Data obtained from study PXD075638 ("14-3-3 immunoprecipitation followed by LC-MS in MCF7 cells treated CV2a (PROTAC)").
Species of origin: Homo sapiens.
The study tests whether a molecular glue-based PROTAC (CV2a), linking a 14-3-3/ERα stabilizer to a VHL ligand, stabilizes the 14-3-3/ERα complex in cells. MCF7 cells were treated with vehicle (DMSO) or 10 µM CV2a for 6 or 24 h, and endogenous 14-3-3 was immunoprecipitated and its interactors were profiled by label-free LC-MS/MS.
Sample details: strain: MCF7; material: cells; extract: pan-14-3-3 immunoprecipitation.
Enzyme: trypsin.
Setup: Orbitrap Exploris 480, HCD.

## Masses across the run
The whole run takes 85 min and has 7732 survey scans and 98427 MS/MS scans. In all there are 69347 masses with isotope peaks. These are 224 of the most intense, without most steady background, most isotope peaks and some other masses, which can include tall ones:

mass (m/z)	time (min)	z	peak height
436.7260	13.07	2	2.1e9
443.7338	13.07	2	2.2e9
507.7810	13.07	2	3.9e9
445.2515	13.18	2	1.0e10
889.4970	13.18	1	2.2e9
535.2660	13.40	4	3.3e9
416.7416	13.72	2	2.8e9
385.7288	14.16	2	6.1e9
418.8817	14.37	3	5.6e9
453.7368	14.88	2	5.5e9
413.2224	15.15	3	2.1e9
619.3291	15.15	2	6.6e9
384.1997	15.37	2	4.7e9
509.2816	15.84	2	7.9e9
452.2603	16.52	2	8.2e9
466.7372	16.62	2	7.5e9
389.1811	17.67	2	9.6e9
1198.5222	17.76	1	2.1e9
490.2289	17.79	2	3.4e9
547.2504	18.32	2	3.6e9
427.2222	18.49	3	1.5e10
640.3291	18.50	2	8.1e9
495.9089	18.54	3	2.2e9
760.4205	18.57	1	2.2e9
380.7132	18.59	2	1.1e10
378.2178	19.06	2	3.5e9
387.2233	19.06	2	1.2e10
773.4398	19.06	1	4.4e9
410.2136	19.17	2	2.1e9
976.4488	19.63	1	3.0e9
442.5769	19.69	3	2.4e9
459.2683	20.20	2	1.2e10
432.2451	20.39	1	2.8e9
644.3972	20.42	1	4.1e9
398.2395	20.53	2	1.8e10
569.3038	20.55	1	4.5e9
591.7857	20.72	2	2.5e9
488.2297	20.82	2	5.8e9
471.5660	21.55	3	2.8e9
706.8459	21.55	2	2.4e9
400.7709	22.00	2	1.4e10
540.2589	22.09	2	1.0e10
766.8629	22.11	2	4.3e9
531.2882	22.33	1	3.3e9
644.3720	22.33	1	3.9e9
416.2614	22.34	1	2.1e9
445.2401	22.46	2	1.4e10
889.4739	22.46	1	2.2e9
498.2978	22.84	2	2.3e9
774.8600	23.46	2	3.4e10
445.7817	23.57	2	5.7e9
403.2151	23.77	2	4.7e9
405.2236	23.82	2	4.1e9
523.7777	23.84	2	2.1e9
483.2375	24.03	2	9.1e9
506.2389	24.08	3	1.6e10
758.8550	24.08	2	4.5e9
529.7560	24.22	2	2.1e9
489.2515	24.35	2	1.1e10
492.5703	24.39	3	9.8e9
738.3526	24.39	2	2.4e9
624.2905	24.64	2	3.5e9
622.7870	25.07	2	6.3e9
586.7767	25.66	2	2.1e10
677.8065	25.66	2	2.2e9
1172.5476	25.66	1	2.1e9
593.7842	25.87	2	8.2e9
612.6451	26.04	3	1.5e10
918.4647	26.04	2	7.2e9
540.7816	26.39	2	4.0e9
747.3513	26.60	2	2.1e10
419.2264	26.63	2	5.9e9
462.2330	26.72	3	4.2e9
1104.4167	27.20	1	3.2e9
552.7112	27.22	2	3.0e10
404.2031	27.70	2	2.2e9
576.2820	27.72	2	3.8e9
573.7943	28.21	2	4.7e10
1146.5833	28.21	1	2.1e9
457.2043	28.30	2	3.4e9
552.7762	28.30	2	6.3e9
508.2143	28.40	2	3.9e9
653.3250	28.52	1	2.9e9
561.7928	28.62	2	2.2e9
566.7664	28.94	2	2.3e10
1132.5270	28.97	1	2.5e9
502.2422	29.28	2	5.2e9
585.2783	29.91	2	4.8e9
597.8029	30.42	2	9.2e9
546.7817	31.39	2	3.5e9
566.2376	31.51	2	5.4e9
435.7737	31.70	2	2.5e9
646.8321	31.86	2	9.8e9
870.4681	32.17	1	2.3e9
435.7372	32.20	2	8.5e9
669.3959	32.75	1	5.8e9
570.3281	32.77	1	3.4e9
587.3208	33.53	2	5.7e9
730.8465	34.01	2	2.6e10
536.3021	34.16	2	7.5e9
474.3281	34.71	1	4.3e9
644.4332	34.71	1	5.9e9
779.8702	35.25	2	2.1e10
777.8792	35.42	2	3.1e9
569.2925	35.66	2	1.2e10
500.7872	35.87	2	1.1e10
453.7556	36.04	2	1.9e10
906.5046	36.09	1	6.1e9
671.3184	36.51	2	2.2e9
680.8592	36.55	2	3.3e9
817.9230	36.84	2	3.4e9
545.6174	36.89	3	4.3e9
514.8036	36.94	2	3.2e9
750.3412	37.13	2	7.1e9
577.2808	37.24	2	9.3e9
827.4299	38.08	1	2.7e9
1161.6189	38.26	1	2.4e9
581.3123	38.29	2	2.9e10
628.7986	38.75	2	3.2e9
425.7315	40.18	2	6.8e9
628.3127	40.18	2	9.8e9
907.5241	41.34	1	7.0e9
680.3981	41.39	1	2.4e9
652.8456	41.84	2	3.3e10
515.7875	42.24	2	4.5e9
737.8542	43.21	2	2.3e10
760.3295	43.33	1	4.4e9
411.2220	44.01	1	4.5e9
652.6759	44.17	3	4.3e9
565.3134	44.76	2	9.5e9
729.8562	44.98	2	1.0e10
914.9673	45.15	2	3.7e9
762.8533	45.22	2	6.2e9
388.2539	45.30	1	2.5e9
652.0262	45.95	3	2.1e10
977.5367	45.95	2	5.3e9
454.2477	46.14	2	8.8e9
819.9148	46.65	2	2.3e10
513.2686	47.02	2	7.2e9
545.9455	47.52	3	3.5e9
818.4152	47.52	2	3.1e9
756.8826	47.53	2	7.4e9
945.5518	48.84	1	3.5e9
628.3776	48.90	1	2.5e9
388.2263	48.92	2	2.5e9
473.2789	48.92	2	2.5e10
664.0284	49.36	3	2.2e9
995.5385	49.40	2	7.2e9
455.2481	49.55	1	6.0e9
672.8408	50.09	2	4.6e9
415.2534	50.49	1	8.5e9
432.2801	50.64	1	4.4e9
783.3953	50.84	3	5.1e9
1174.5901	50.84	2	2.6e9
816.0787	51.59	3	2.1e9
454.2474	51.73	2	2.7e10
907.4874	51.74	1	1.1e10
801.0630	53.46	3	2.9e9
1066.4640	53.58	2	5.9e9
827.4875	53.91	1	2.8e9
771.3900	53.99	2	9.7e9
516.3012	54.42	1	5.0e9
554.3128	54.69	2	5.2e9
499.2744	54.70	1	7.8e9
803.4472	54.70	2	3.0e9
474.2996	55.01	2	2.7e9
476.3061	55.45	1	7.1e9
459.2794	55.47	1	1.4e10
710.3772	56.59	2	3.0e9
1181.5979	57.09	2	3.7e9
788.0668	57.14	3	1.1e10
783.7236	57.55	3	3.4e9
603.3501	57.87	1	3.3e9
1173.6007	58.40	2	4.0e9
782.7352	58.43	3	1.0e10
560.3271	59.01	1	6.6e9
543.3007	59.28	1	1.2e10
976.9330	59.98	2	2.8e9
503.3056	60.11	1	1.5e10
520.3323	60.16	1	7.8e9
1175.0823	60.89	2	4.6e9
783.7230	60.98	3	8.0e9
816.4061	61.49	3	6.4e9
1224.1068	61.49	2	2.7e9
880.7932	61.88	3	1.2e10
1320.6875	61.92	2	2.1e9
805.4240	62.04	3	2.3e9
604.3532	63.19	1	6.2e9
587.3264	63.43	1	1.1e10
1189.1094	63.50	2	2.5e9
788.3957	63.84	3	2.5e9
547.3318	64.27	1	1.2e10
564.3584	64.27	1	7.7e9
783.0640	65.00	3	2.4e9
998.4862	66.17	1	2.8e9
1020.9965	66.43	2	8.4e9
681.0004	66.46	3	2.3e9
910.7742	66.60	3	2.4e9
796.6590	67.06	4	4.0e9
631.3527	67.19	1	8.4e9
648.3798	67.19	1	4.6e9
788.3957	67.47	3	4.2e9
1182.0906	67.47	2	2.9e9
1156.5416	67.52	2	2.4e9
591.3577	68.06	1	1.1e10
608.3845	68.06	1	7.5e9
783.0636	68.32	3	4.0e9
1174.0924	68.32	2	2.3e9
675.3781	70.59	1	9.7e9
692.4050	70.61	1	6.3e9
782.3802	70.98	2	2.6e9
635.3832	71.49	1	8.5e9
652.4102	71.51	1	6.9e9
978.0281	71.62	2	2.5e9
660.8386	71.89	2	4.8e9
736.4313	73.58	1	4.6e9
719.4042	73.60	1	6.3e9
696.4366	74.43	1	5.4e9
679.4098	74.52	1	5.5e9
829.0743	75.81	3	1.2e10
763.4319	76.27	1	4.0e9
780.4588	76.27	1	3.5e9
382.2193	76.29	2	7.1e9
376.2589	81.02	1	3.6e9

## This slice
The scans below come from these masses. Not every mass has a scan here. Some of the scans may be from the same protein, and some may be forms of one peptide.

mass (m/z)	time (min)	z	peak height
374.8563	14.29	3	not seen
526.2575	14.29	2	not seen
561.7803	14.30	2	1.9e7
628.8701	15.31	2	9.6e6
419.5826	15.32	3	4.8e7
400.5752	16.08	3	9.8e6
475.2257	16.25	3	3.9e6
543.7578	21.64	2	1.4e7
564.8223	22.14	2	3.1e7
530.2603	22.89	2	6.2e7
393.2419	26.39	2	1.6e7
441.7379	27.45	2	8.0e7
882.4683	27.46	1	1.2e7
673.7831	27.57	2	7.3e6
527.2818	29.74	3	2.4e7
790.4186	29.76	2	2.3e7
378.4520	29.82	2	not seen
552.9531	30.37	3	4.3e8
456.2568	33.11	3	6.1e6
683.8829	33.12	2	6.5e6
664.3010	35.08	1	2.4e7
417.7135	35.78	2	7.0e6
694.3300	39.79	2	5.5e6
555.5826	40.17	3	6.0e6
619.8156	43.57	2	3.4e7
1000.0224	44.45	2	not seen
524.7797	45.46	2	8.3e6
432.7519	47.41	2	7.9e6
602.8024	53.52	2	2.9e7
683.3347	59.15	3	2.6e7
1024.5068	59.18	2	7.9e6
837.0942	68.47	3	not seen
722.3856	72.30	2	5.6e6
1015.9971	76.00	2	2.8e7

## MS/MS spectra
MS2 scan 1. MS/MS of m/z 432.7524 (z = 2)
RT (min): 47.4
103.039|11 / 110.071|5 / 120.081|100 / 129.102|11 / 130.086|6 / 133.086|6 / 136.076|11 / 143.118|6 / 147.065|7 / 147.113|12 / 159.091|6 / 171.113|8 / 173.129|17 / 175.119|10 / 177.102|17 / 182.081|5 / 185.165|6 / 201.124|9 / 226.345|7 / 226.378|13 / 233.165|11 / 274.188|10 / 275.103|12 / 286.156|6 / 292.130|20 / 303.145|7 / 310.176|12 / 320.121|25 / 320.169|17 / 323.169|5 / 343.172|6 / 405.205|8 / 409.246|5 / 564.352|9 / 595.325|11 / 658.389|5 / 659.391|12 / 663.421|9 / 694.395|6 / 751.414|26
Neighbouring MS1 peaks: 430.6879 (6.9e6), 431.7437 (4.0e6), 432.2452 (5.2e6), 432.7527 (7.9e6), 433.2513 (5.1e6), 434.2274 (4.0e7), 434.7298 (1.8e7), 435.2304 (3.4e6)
Call: LGVWVYK (99%)
Peak labels:
* 129.102 = y1-18
* 130.086 = y1-17
* 136.076 = imm. Y
* 143.118 = a2
* 147.113 = y1
* 159.091 = imm. W
* 171.113 = b2
* 310.176 = y2
* 409.246 = y3
* 595.325 = y4
* 694.395 = y5
* 751.414 = y6

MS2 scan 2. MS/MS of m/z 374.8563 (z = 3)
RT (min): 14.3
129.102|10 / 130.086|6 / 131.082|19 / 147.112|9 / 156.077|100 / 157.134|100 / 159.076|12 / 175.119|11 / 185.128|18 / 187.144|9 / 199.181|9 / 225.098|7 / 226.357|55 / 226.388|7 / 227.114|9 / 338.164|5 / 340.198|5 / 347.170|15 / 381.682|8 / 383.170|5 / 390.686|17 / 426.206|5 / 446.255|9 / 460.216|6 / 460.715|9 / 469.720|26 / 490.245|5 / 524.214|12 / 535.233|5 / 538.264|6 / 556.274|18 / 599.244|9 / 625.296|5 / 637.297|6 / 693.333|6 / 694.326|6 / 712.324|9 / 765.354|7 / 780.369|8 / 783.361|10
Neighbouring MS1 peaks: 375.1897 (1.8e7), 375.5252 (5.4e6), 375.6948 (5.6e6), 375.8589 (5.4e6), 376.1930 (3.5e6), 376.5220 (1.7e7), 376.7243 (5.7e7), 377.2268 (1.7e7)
Call: ALSASHTDLAH (99%)
Peak labels:
* 131.082 = SA-28 internal
* 156.077 = y1
* 157.134 = a2
* 159.076 = SA internal
* 185.128 = b2
* 225.098 = SH internal
* 227.114 = y2
* 338.164 = y6-18^2
* 340.198 = y3
* 347.170 = y6^2
* 381.682 = y7-18^2
* 383.170 = SASH internal
* 390.686 = y7^2
* 426.206 = y8^2
* 460.715 = y9-18^2
* 469.720 = y9^2
* 538.264 = y5-18
* 556.274 = y5
* 693.333 = y6
* 765.354 = b8-18
* 780.369 = y7
* 783.361 = b8

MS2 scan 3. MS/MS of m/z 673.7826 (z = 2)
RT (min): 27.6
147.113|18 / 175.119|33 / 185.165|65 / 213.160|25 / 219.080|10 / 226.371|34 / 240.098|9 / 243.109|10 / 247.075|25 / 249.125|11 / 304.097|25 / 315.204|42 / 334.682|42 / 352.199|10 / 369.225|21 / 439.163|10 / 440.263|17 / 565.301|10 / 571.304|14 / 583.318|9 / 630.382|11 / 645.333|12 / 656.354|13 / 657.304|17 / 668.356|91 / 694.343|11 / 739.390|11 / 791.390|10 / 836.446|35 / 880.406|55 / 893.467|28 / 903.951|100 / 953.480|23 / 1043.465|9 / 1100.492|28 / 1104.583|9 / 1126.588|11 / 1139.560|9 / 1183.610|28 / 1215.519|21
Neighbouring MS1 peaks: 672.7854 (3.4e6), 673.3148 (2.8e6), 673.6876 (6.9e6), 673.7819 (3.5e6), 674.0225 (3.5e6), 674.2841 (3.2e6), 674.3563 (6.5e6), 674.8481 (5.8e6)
Call: MDGYGEESYPAK (99%)
Peak labels:
* 147.113 = y1
* 219.080 = a2
* 247.075 = b2
* 304.097 = b3
* 315.204 = y3
* 565.301 = y5
* 694.343 = y6
* 880.406 = y8
* 1043.465 = y9
* 1100.492 = y10
* 1215.519 = y11
Another precursor seems to contribute: IVAERPGTNSTGPAPMAPPR, 3+, precursor 673.69. Ions: y1 175.119, b2 213.160, y3 369.225, y4 440.263, y5 571.304, y6 668.356, y7 739.390, y8 836.446, y9 893.467, b11 1126.588, b12 1183.610

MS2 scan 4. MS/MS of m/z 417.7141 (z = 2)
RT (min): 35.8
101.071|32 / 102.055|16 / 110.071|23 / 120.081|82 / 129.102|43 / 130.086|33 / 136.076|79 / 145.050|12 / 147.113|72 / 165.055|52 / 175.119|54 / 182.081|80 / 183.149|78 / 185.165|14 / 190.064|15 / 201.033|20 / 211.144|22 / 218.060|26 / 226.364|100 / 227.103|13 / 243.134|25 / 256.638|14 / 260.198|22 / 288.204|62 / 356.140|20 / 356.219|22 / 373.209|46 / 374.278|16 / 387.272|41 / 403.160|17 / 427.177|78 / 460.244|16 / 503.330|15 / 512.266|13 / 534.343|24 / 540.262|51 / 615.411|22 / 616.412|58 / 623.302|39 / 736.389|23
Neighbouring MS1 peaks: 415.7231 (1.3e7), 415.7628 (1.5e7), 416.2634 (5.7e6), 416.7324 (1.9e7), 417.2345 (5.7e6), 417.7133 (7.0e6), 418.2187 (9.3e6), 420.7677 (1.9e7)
Call: SMHAIIY (95%)
Peak labels:
* 110.071 = imm. H
* 136.076 = imm. Y
* 182.081 = y1
* 356.140 = b3
* 427.177 = b4
* 512.266 = a5
* 540.262 = b5

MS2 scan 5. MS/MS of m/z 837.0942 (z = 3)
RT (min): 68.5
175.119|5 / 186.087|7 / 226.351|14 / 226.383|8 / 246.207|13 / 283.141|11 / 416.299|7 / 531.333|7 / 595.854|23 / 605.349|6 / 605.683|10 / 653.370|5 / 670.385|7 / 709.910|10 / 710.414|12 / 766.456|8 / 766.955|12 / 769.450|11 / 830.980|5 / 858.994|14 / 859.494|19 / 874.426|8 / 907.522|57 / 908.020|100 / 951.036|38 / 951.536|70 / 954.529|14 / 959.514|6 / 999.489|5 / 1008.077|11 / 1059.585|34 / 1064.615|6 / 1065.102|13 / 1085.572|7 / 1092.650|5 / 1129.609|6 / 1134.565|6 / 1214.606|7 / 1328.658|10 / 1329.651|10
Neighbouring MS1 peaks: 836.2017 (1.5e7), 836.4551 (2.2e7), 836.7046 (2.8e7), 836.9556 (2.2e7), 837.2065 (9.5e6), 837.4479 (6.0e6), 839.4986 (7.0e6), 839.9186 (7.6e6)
Call: KIGELEVGQMENISPGQIIDEPI (80%); else another sequence or form (20%)
Peak labels:
* 670.385 = b6
* 769.450 = b7
* 954.529 = b9
* 1085.572 = b10
* 1214.606 = b11
* 1328.658 = b12
* 1329.651 = b12+i

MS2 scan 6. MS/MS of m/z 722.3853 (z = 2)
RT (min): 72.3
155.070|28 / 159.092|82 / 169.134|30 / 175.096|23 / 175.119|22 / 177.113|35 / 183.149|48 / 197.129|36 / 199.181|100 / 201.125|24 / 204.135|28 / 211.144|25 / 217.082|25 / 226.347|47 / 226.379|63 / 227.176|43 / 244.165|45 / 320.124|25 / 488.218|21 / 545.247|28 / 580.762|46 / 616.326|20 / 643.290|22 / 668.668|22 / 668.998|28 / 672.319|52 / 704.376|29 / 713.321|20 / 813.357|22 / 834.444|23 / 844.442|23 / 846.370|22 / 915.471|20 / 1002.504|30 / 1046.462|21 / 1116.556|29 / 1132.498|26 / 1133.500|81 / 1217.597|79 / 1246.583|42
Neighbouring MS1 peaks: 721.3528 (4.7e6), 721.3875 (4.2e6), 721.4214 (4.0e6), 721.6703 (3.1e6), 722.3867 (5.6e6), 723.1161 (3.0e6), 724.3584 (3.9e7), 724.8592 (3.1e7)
Call: IITNSALDWWPK (99%)
Peak labels:
* 159.092 = imm. W
* 199.181 = a2
* 227.176 = b2
* 244.165 = y2
* 616.326 = y4
* 844.442 = y6
* 915.471 = y7
* 1002.504 = y8
* 1116.556 = y9
* 1217.597 = y10

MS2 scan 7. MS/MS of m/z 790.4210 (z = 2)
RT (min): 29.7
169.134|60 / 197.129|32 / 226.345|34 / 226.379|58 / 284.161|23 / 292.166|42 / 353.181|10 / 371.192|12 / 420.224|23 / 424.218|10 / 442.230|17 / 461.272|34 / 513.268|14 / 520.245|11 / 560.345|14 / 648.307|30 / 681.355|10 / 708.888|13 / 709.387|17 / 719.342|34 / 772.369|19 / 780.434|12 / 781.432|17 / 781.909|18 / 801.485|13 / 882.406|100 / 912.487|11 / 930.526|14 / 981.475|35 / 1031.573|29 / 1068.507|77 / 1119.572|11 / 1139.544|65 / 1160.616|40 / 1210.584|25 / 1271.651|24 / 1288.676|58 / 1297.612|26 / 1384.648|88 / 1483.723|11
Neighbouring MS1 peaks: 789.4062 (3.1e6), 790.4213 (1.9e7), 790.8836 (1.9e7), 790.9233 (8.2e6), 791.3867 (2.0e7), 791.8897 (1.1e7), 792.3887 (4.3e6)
Call: YKQETEQLVSNLK (99%)
Peak labels:
* 292.166 = b2
* 353.181 = EQL-18 internal
* 371.192 = EQL internal
* 420.224 = b3
* 461.272 = y4
* 560.345 = y5
* 708.888 = y12^2
* 709.387 = y12^2+i
* 781.909 = p-17^2
* 801.485 = y7
* 930.526 = y8
* 1031.573 = y9
* 1119.572 = b9
* 1160.616 = y10
* 1271.651 = y11-17
* 1288.676 = y11

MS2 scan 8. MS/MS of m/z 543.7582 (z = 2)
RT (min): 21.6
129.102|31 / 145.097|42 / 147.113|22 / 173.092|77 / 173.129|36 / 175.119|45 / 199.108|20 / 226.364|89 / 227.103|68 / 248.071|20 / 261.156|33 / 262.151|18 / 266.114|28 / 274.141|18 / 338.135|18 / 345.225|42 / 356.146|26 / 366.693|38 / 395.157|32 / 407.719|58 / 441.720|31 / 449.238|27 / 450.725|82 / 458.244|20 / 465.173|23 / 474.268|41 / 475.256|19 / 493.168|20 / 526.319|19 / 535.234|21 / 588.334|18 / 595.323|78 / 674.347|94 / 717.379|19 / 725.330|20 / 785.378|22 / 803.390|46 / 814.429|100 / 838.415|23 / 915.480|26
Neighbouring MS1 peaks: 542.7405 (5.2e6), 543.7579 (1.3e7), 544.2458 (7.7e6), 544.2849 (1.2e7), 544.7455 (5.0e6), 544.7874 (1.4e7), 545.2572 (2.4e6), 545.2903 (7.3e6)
Call: EGPEEAEGLR (99%)
Peak labels:
* 175.119 = y1
* 266.114 = b3-18
* 338.135 = PEE-18 internal
* 345.225 = y3
* 356.146 = PEE internal
* 395.157 = b4-18
* 441.720 = y8-18^2
* 450.725 = y8^2
* 474.268 = y4
* 674.347 = y6
* 785.378 = y7-18
* 803.390 = y7
Another precursor seems to contribute: TATPEIVDNK, 2+, precursor 544.29. Ions: y1 147.113, b2 173.092, y2 261.156, b3 274.141, y5 588.334, y6 717.379, y7 814.429, y8 915.480

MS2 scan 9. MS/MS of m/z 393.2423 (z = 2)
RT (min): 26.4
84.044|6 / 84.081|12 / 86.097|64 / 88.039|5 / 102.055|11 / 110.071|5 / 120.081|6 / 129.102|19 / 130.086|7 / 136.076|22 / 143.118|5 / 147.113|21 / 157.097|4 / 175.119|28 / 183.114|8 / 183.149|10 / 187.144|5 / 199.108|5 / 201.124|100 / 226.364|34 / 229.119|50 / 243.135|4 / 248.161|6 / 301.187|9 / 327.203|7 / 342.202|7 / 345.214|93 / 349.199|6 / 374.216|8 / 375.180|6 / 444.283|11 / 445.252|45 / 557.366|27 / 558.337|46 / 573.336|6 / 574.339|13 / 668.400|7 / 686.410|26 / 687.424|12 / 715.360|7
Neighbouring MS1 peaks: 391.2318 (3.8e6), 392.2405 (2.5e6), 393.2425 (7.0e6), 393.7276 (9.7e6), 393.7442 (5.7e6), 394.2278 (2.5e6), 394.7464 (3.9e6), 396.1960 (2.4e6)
Call: VELVPTK (99%)
Peak labels:
* 84.044 = imm. E-18
* 84.081 = imm. K-17
* 86.097 = imm. L/I
* 102.055 = imm. E
* 129.102 = y1-18
* 130.086 = y1-17
* 147.113 = y1
* 199.108 = PT internal
* 201.124 = a2
* 229.119 = b2
* 243.135 = EL internal
* 248.161 = y2
* 327.203 = y3-18
* 342.202 = b3
* 345.214 = y3
* 444.283 = y4
* 557.366 = y5
* 668.400 = y6-18
* 686.410 = y6

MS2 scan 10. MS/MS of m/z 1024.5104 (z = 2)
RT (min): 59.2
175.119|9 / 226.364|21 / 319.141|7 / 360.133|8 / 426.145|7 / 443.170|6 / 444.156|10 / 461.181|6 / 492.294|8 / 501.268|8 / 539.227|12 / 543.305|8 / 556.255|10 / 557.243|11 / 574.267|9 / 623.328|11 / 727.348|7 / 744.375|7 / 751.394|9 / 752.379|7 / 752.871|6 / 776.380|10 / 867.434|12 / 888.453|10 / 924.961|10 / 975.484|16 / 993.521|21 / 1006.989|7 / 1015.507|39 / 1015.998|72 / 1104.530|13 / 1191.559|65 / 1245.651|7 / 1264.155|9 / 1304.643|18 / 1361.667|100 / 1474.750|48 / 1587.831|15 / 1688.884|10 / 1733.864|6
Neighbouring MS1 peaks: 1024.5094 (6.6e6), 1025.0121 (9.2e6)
Call: QAC[Carbamidomethyl]TLLGISESHQMGIFR (99%)
Peak labels:
* 175.119 = y1
* 360.133 = b3
* 443.170 = b4-18
* 444.156 = b4-17
* 461.181 = b4
* 492.294 = y4
* 556.255 = b5-18
* 557.243 = b5-17
* 574.267 = b5
* 623.328 = y5
* 727.348 = b7-17
* 744.375 = b7
* 751.394 = y6
* 888.453 = y7
* 924.961 = y16^2
* 975.484 = y8
* 1015.507 = p-18^2
* 1015.998 = p-17^2
* 1104.530 = y9
* 1191.559 = y10
* 1304.643 = y11
* 1361.667 = y12
* 1474.750 = y13
* 1587.831 = y14
* 1688.884 = y15

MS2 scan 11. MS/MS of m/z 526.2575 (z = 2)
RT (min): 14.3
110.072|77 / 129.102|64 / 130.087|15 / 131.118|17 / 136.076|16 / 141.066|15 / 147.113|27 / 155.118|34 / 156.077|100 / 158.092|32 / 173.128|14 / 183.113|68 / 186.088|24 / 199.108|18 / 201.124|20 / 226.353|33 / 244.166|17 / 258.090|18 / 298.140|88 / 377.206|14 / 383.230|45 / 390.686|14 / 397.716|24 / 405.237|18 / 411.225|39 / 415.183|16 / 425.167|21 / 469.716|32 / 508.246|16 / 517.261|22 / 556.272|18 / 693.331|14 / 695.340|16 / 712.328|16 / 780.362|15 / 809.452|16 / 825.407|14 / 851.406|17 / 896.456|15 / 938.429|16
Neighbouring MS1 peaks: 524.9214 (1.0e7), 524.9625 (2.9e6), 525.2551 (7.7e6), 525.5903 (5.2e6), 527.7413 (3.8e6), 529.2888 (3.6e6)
Against scan 2, the neutral mass is about 71.05 Da lighter. Recurring here: scan 2's y1, y5, y6, y7, y7^2 and y9^2. Shifted by that mass: scan 2's b8 to 712.328 (b7 here).
Call: LSASHTDLAH (90%)
Peak labels:
* 110.072 = imm. H
* 156.077 = y1
* 173.128 = a2
* 183.113 = b2-18
* 201.124 = b2
* 244.166 = a3
* 390.686 = y7^2
* 469.716 = y9^2
* 517.261 = p-18^2
* 556.272 = y5
* 693.331 = y6
* 712.328 = b7
* 780.362 = y7
* 825.407 = b8
* 851.406 = y8
* 896.456 = b9
* 938.429 = y9

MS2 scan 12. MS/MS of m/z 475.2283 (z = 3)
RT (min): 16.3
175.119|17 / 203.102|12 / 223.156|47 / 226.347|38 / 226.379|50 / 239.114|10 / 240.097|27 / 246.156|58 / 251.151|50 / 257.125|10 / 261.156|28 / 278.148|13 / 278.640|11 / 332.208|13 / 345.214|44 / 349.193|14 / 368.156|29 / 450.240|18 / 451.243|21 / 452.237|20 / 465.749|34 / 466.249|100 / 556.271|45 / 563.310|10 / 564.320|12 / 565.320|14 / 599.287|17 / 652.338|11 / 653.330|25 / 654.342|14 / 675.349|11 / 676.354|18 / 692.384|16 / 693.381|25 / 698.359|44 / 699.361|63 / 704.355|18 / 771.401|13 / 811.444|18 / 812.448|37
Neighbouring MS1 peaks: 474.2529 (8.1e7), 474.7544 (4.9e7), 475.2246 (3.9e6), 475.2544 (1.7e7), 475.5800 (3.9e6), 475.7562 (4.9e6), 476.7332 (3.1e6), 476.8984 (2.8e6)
Call: TEDHEEAGPLPTK (60%); else another sequence or form (40%)
Peak labels:
* 203.102 = a2
* 345.214 = y3
* 812.448 = y8

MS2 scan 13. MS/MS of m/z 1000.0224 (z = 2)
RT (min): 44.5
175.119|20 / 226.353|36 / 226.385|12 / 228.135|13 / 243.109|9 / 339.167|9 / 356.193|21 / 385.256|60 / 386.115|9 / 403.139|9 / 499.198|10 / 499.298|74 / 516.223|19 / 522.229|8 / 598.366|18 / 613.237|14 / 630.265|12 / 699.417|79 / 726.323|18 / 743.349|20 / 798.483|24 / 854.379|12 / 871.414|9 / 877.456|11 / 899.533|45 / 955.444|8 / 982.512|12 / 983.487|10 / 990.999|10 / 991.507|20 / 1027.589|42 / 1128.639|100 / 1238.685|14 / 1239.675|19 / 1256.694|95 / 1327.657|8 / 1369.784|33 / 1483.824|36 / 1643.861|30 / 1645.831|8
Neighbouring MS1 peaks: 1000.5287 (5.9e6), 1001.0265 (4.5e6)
Call: LNQC[Carbamidomethyl]NLQTQTVTVNPIR (99%)
Peak labels:
* 175.119 = y1
* 228.135 = b2
* 243.109 = NQ internal
* 339.167 = b3-17
* 356.193 = b3
* 385.256 = y3
* 403.139 = NQC[Carbamidomethyl] internal
* 499.198 = b4-17
* 499.298 = y4
* 516.223 = b4
* 598.366 = y5
* 613.237 = b5-17
* 630.265 = b5
* 699.417 = y6
* 726.323 = b6-17
* 743.349 = b6
* 798.483 = y7
* 854.379 = b7-17
* 871.414 = b7
* 877.456 = y15-18^2
* 899.533 = y8
* 991.507 = p-17^2
* 1027.589 = y9
* 1128.639 = y10
* 1238.685 = y11-18
* 1239.675 = y11-17
* 1256.694 = y11
* 1369.784 = y12
* 1483.824 = y13
* 1643.861 = y14

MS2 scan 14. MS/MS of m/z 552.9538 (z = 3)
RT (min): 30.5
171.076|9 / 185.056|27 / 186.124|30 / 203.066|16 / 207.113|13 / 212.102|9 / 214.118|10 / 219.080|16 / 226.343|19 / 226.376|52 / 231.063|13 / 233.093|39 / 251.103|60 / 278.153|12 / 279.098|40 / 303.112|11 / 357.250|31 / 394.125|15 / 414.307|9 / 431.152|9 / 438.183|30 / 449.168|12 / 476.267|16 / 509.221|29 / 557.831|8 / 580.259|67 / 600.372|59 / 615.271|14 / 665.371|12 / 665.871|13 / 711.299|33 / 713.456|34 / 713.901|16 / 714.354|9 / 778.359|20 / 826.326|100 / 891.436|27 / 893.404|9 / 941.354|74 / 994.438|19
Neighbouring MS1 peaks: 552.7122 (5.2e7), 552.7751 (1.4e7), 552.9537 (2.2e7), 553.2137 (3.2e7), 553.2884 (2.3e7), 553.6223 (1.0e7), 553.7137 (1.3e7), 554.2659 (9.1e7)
Call: unidentified
A peptide near this m/z would explain some peaks: YDDMAAC[Carbamidomethyl]MK, 2+, precursor 552.71. Ions: y2 278.153, b2 279.098, b3 394.125, y3 438.183, y4 509.221, y5 580.259, y6 711.299, y7 826.326, y8 941.354

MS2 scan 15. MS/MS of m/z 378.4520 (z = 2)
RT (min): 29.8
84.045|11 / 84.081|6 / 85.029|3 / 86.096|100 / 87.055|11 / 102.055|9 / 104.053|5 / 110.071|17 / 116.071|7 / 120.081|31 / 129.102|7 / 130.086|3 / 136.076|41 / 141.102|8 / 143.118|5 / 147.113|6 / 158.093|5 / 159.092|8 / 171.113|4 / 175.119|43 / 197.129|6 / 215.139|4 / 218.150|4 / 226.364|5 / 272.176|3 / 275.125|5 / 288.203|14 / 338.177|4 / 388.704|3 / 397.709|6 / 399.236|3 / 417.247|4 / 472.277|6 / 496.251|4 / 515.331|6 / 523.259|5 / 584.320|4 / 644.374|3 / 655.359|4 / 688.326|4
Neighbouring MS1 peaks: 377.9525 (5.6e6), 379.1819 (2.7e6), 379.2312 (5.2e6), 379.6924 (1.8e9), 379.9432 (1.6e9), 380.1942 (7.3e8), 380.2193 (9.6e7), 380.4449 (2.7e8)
Call: unassigned

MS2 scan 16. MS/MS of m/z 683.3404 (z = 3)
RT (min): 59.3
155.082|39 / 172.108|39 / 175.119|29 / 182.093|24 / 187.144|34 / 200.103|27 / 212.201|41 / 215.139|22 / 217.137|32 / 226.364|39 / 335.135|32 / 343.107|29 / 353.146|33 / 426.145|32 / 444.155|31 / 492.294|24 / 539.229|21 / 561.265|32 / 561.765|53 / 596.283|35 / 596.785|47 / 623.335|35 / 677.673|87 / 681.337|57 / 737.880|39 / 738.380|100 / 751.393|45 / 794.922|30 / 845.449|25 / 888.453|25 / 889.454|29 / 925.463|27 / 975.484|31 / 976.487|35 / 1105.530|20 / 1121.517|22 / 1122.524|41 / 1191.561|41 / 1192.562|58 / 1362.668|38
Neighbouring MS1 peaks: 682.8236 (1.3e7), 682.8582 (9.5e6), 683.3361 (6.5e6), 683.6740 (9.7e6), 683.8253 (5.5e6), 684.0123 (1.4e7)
The same neutral mass as scan 10, at another charge and at about the same time. Recurring here: scan 10's y1, y4, y5, y6, y7, y8 and y10.
Call: QAC[Carbamidomethyl]TLLGISESHQMGIFR (99%)
Peak labels:
* 172.108 = a2
* 175.119 = y1
* 182.093 = b2-18
* 187.144 = TL-28 internal
* 200.103 = b2
* 215.139 = TL internal
* 343.107 = b3-17
* 444.155 = b4-17
* 492.294 = y4
* 596.283 = y10^2
* 596.785 = y10^2+i
* 623.335 = y5
* 681.337 = y12^2
* 737.880 = y13^2
* 751.393 = y6
* 888.453 = y7
* 975.484 = y8
* 976.487 = y8+i
* 1191.561 = y10
* 1192.562 = y10+i

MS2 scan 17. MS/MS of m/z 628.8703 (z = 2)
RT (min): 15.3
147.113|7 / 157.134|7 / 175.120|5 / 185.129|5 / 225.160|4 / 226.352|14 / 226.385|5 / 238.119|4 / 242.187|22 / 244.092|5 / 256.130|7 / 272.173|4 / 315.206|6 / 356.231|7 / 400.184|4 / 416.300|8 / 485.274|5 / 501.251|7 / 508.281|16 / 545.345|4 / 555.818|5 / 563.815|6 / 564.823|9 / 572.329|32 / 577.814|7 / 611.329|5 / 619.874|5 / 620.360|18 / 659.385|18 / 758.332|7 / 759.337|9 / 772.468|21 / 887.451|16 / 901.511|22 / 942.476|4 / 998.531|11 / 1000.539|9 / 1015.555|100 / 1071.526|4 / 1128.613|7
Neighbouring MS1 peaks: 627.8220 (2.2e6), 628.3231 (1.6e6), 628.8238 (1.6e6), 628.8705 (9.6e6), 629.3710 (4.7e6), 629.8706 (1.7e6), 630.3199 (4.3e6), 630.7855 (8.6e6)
Call: LKNELNELRK (99%)
Peak labels:
* 147.113 = y1
* 225.160 = b2-17
* 242.187 = b2
* 244.092 = NE internal
* 356.231 = b3
* 416.300 = y3
* 485.274 = b4
* 508.281 = y8^2
* 545.345 = y4
* 555.818 = b9^2
* 563.815 = y9-17^2
* 572.329 = y9^2
* 620.360 = p-17^2
* 659.385 = y5
* 772.468 = y6
* 901.511 = y7
* 998.531 = y8-17
* 1015.555 = y8

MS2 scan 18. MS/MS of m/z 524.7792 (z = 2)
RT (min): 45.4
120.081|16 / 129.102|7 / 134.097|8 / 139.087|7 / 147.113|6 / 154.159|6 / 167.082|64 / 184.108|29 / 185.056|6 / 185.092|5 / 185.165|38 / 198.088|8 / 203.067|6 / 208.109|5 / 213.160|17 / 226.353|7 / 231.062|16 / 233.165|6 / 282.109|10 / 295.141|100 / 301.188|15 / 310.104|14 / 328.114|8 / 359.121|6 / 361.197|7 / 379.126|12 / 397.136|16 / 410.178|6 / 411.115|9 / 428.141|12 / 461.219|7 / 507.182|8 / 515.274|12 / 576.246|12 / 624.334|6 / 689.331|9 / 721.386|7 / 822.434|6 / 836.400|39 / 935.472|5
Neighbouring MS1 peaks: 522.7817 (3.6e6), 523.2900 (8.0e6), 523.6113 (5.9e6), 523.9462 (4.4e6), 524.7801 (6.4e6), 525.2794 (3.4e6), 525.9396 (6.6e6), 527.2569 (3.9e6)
Call: LVFIDC[Carbamidomethyl]PGK (99%)
Peak labels:
* 120.081 = imm. F
* 129.102 = y1-18
* 147.113 = y1
* 185.165 = a2
* 213.160 = b2
* 301.188 = y3
* 461.219 = y4
* 576.246 = y5
* 689.331 = y6
* 836.400 = y7
* 935.472 = y8

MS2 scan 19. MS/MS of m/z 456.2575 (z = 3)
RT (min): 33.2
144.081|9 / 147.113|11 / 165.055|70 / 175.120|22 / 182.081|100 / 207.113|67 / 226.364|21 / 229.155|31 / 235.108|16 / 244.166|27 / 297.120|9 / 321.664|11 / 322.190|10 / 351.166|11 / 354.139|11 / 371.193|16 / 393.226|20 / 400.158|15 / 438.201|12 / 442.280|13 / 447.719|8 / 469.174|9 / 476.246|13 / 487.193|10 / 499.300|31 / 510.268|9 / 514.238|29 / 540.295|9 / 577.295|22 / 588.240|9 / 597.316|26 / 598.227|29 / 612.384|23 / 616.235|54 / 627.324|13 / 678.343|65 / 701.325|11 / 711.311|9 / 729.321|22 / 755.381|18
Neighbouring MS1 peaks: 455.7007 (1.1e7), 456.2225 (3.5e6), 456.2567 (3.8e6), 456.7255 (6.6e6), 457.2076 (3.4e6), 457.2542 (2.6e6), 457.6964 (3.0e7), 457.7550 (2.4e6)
Call: RNENLQLGPLGR (99%)
Peak labels:
* 175.120 = y1
* 442.280 = y4
* 499.300 = y5
* 514.238 = b4
* 540.295 = y10-17^2
* 597.316 = y11-17^2
* 612.384 = y6
* 627.324 = b5
* 755.381 = b6

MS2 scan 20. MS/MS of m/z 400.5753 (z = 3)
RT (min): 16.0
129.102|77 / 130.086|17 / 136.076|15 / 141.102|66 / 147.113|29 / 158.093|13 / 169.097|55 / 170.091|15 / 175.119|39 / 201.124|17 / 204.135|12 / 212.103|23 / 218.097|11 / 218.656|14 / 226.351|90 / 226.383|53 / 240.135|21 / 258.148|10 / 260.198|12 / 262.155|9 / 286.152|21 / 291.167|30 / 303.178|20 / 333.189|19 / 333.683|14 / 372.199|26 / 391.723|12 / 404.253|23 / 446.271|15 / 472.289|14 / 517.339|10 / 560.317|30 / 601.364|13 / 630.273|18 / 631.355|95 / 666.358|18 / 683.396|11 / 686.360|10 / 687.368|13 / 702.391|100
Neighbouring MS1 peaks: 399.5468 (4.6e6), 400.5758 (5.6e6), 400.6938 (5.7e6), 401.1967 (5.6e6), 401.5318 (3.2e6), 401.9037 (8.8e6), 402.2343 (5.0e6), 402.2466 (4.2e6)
Call: KRPVSDLLSGK (99%)
Peak labels:
* 129.102 = y1-18
* 130.086 = y1-17
* 147.113 = y1
* 204.135 = y2
* 291.167 = y3
* 333.189 = b6-18^2
* 333.683 = b6-17^2
* 404.253 = y4
* 446.271 = b8-18^2
* 517.339 = y5
* 666.358 = b6-17
* 683.396 = b6

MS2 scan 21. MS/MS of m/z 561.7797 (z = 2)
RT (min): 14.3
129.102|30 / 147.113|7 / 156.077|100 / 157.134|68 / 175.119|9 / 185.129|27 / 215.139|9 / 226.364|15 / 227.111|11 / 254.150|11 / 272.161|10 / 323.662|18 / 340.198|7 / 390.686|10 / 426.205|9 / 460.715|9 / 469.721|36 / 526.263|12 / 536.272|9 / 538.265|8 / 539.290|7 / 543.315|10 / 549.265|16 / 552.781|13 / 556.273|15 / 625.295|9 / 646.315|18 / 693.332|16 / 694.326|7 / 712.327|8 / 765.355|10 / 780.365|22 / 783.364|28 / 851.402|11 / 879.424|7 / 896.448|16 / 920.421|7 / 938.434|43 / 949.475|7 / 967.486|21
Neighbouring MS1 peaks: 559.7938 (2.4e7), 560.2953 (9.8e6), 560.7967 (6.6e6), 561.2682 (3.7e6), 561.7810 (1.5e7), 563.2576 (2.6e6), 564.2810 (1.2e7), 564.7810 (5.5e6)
Same neutral mass as scan 2, in a different charge state and at about the same time. Shared peaks include that scan's y2, y3, y5, y6, y7, y7^2, y8^2 and y9^2.
Call: ALSASHTDLAH (99%)
Peak labels:
* 156.077 = y1
* 157.134 = a2
* 185.129 = b2
* 227.111 = y2
* 254.150 = b3-18
* 272.161 = b3
* 340.198 = y3
* 390.686 = y7^2
* 426.205 = y8^2
* 460.715 = y9-18^2
* 469.721 = y9^2
* 526.263 = y10^2
* 538.265 = y5-18
* 552.781 = p-18^2
* 556.273 = y5
* 693.332 = y6
* 765.355 = b8-18
* 780.365 = y7
* 783.364 = b8
* 851.402 = y8
* 896.448 = b9
* 920.421 = y9-18
* 938.434 = y9
* 949.475 = b10-18
* 967.486 = b10

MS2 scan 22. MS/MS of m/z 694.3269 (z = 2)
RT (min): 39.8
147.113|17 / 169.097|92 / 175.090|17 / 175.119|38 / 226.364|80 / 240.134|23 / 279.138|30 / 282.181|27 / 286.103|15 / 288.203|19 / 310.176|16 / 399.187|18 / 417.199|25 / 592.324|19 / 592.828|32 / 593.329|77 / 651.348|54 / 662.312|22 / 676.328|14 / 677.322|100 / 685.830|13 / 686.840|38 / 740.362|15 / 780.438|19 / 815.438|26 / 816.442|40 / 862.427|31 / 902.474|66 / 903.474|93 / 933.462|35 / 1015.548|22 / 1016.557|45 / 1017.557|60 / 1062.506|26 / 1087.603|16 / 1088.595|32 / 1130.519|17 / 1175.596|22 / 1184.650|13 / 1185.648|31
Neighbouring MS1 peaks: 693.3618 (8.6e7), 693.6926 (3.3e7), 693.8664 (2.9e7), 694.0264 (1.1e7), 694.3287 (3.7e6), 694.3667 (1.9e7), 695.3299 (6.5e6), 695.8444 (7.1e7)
Call: EKDFQGMLEYK (55%); else another sequence or form (45%)
Peak labels:
* 147.113 = y1
* 240.134 = b2-18
* 310.176 = y2
* 685.830 = p-17^2
* 740.362 = y6
* 1130.519 = y9

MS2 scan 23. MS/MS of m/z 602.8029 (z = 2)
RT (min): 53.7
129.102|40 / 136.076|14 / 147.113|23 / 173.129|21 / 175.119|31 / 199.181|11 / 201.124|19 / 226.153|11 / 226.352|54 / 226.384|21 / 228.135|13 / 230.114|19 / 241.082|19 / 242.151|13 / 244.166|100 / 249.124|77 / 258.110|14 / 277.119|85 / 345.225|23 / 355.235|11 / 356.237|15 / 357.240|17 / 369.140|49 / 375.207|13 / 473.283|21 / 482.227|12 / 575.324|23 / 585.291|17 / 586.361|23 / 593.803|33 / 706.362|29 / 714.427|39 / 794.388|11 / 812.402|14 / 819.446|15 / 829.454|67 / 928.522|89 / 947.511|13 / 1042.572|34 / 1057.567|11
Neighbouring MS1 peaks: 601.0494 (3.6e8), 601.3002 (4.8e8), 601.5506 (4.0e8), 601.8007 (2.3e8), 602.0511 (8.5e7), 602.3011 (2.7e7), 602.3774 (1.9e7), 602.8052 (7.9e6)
Call: QEQLMSLMPK (90%)
Peak labels:
* 129.102 = y1-18
* 147.113 = y1
* 226.153 = y2-18
* 230.114 = a2
* 241.082 = b2-17
* 244.166 = y2
* 258.110 = b2
* 369.140 = b3-17
* 375.207 = y3
* 482.227 = b4-17
* 575.324 = y5
* 593.803 = p-18^2
* 706.362 = y6
* 812.402 = b7-18
* 819.446 = y7
* 947.511 = y8

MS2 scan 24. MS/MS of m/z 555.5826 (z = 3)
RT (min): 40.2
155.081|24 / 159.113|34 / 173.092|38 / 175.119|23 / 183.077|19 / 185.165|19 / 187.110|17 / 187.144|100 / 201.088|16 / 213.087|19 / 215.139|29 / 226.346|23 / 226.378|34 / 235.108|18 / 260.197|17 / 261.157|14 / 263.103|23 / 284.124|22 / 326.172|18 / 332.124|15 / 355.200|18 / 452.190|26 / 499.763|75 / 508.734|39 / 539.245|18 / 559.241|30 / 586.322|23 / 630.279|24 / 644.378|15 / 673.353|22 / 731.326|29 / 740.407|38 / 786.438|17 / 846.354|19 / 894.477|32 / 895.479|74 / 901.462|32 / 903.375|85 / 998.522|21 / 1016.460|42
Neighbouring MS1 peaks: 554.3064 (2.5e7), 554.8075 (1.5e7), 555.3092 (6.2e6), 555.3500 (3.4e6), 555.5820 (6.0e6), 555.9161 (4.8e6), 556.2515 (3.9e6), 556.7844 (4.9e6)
Call: EAFDSVLGDTASC[Carbamidomethyl]HR (99%)
Peak labels:
* 173.092 = a2
* 175.119 = y1
* 183.077 = b2-18
* 201.088 = b2
* 452.190 = y8^2
* 508.734 = y9^2
* 559.241 = y4
* 630.279 = y5
* 731.326 = y6
* 846.354 = y7
* 903.375 = y8
* 1016.460 = y9

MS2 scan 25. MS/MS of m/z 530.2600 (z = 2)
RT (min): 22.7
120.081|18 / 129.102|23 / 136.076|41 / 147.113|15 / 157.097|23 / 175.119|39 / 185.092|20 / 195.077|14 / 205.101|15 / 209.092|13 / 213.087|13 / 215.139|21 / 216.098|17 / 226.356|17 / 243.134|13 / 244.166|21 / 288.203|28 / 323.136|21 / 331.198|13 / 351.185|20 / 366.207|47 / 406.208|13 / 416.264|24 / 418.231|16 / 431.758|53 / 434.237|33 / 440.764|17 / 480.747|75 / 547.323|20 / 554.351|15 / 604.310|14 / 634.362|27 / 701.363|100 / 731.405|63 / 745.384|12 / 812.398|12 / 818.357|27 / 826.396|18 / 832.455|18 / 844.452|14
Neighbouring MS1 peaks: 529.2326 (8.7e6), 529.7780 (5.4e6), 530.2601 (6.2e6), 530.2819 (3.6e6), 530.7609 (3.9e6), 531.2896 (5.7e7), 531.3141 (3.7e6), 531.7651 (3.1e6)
Call: ETQPWSSPK (99%)
Peak labels:
* 129.102 = y1-18
* 147.113 = y1
* 213.087 = b2-18
* 244.166 = y2
* 331.198 = y3
* 351.185 = y6^2
* 406.208 = y7-18^2
* 418.231 = y4
* 604.310 = y5
* 701.363 = y6
* 812.398 = y7-17
Another precursor seems to contribute: EPTPSLTASR, 2+, precursor 529.78. Ions: y1 175.119, y4 434.237, y5 547.323, y7 731.405, y8 832.455

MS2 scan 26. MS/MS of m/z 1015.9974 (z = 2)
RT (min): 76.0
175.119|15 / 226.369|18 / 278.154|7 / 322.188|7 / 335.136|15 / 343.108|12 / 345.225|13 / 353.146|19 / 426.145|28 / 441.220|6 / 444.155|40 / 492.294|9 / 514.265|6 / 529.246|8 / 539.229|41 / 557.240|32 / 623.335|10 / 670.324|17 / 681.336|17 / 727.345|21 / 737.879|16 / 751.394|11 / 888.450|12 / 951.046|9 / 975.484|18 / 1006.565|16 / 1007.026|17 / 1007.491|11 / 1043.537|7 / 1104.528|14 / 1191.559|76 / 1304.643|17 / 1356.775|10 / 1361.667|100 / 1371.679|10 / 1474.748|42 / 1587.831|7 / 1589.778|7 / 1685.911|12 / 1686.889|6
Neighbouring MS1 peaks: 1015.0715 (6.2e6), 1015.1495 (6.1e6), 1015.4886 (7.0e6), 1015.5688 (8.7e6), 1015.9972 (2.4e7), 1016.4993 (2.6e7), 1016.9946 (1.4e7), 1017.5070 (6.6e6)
Against scan 16, the neutral mass is about 17.02 Da lighter. Shared peaks include that scan's y4, y5, y6, y7, y8, y10, y12^2 and y13^2.
Call: [Gln->pyro-Glu]-QAC[Carbamidomethyl]TLLGISESHQMGIFR (99%)
Peak labels:
* 175.119 = y1
* 322.188 = y2
* 343.108 = b3
* 426.145 = b4-18
* 444.155 = b4
* 492.294 = y4
* 529.246 = a5
* 539.229 = b5-18
* 557.240 = b5
* 623.335 = y5
* 670.324 = b6
* 681.336 = y12^2
* 727.345 = b7
* 737.879 = y13^2
* 751.394 = y6
* 888.450 = y7
* 975.484 = y8
* 1007.491 = p-17^2
* 1104.528 = y9
* 1191.559 = y10
* 1304.643 = y11
* 1361.667 = y12
* 1474.748 = y13
* 1587.831 = y14

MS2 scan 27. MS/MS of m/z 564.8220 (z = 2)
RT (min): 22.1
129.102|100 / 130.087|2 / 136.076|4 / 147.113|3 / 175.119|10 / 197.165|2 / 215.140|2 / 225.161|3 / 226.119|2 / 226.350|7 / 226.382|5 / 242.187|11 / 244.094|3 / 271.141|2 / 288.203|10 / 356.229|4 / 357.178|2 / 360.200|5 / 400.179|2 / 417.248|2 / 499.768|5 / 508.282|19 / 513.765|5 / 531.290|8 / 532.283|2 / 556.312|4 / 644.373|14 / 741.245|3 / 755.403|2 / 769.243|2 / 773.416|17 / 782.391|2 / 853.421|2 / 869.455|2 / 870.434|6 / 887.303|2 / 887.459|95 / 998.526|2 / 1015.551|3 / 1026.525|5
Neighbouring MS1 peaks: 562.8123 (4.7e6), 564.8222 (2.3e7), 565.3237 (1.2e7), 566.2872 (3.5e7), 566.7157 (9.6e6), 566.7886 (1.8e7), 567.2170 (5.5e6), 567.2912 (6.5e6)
Against scan 17, the neutral mass is about 128.10 Da lighter. Shared peaks include that scan's b2 and b3. Moved by the same mass: that scan's y3 to 288.203 (y2 here), y4 to 417.248 (y3 here), y5 to 531.290 (y4 here), y6 to 644.373 (y5 here), y7 to 773.416 (y6 here).
Call: LKNELNELR (99%)
Peak labels:
* 175.119 = y1
* 225.161 = b2-17
* 242.187 = b2
* 244.094 = NE internal
* 288.203 = y2
* 356.229 = b3
* 357.178 = NEL internal
* 417.248 = y3
* 499.768 = y8-17^2
* 508.282 = y8^2
* 531.290 = y4
* 556.312 = p-17^2
* 644.373 = y5
* 755.403 = y6-18
* 773.416 = y6
* 869.455 = y7-18
* 870.434 = y7-17
* 887.459 = y7
* 998.526 = y8-17
* 1015.551 = y8

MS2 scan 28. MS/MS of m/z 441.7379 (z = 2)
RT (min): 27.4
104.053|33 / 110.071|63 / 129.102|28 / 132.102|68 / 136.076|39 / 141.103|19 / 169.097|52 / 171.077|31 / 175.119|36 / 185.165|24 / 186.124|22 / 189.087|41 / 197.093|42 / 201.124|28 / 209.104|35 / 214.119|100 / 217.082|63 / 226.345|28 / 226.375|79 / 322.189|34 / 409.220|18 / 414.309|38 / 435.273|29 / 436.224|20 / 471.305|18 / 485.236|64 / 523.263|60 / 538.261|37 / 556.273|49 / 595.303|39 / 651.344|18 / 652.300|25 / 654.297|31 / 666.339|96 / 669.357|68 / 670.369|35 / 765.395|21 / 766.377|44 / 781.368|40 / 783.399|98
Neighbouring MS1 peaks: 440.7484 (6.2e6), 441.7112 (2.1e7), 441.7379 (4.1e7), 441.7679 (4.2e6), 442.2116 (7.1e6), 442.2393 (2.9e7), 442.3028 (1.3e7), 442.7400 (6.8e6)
Call: VNLAHSEI (99%)
Peak labels:
* 110.071 = imm. H
* 132.102 = y1
* 186.124 = a2
* 197.093 = b2-17
* 209.104 = AH internal
* 214.119 = b2
* 322.189 = LAH internal
* 409.220 = LAHS internal
* 485.236 = y4
* 538.261 = y5-18
* 556.273 = y5
* 651.344 = y6-18
* 669.357 = y6
* 765.395 = y7-18
* 766.377 = y7-17
* 783.399 = y7
Another precursor seems to contribute: TDAC[Carbamidomethyl]FIR, 2+, precursor 441.71. Ions: y1 175.119, b2 217.082, y3 435.273, y4 595.303, y5 666.339, y6 781.368

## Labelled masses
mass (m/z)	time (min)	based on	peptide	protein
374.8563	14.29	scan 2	ALSASHTDLAH	KLC1 (or a close relative)
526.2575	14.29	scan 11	LSASHTDLAH	KLC1 (or a close relative)
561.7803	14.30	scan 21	ALSASHTDLAH	KLC1 (or a close relative)
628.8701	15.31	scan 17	LKNELNELRK	MYO5A
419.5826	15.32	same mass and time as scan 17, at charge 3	LKNELNELRK	MYO5A
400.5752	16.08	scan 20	KRPVSDLLSGK	PTPN21
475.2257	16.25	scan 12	TEDHEEAGPLPTK (uncertain)	TMEM59, if the peptide is right
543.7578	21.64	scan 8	EGPEEAEGLR	PTPN21
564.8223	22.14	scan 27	LKNELNELR	MYO5A
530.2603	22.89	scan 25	ETQPWSSPK	NF1
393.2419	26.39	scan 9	VELVPTK	PTPN21
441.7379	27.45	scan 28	VNLAHSEI	TMEM59
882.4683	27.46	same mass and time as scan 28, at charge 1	VNLAHSEI	TMEM59
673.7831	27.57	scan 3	MDGYGEESYPAK	PTPN21
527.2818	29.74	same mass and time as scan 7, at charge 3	YKQETEQLVSNLK	MYO5A
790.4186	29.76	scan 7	YKQETEQLVSNLK	MYO5A
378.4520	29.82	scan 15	unlabelled	-
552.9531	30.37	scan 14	unlabelled	-
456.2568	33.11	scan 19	RNENLQLGPLGR	CDK18
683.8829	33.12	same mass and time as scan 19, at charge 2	RNENLQLGPLGR	CDK18
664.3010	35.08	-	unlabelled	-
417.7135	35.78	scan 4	SMHAIIY	MYO5A
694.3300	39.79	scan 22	EKDFQGMLEYK (uncertain)	MYO5A, if the peptide is right
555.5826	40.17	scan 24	EAFDSVLGDTASC[Carbamidomethyl]HR	TMEM59
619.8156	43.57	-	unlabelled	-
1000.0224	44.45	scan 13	LNQC[Carbamidomethyl]NLQTQTVTVNPIR	PTPN21
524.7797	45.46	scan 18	LVFIDC[Carbamidomethyl]PGK	NF1
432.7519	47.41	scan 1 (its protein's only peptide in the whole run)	LGVWVYK	KLHDC2 (rests on one peptide)
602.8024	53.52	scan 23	QEQLMSLMPK	TMEM59
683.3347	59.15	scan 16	QAC[Carbamidomethyl]TLLGISESHQMGIFR	MYO5A
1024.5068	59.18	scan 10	QAC[Carbamidomethyl]TLLGISESHQMGIFR	MYO5A
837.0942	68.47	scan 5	KIGELEVGQMENISPGQIIDEPI (uncertain)	MYO5A, if the peptide is right
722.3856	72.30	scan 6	IITNSALDWWPK	NF1
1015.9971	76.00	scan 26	[Gln->pyro-Glu]-QAC[Carbamidomethyl]TLLGISESHQMGIFR	MYO5A

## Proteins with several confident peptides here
- Scans 2, 11 and 21: 2 peptides of Isoform N of Kinesin light chain 1 (KLC1, Q07866-6). These scans cover residues 618-628 of its 628 residues. Each could also come from a close relative.
- Scans 3, 8, 9, 13 and 20: 5 peptides of Tyrosine-protein phosphatase non-receptor type 21 (PTPN21, Q16825). These scans cover residues 214-225, 306-322, 685-694, 816-826 and 938-944 of its 1174 residues.
- Scans 4, 7, 10, 16, 17, 26 and 27: 5 peptides of Unconventional myosin-Va (MYO5A, Q9Y4I1). These scans cover residues 310-327, 885-891, 1016-1028 and 1218-1227 of its 1855 residues. Scans 5 and 22 may belong here too.
- Scans 6, 18 and 25: 3 peptides of Neurofibromin (NF1, P21359). These scans cover residues 417-428, 1706-1714 and 2490-2498 of its 2839 residues.
- Scans 23, 24 and 28: 3 peptides of Transmembrane protein 59 (TMEM59, Q9BXS4). These scans cover residues 36-50, 128-137 and 316-323 of its 323 residues. Scan 12 may belong here too.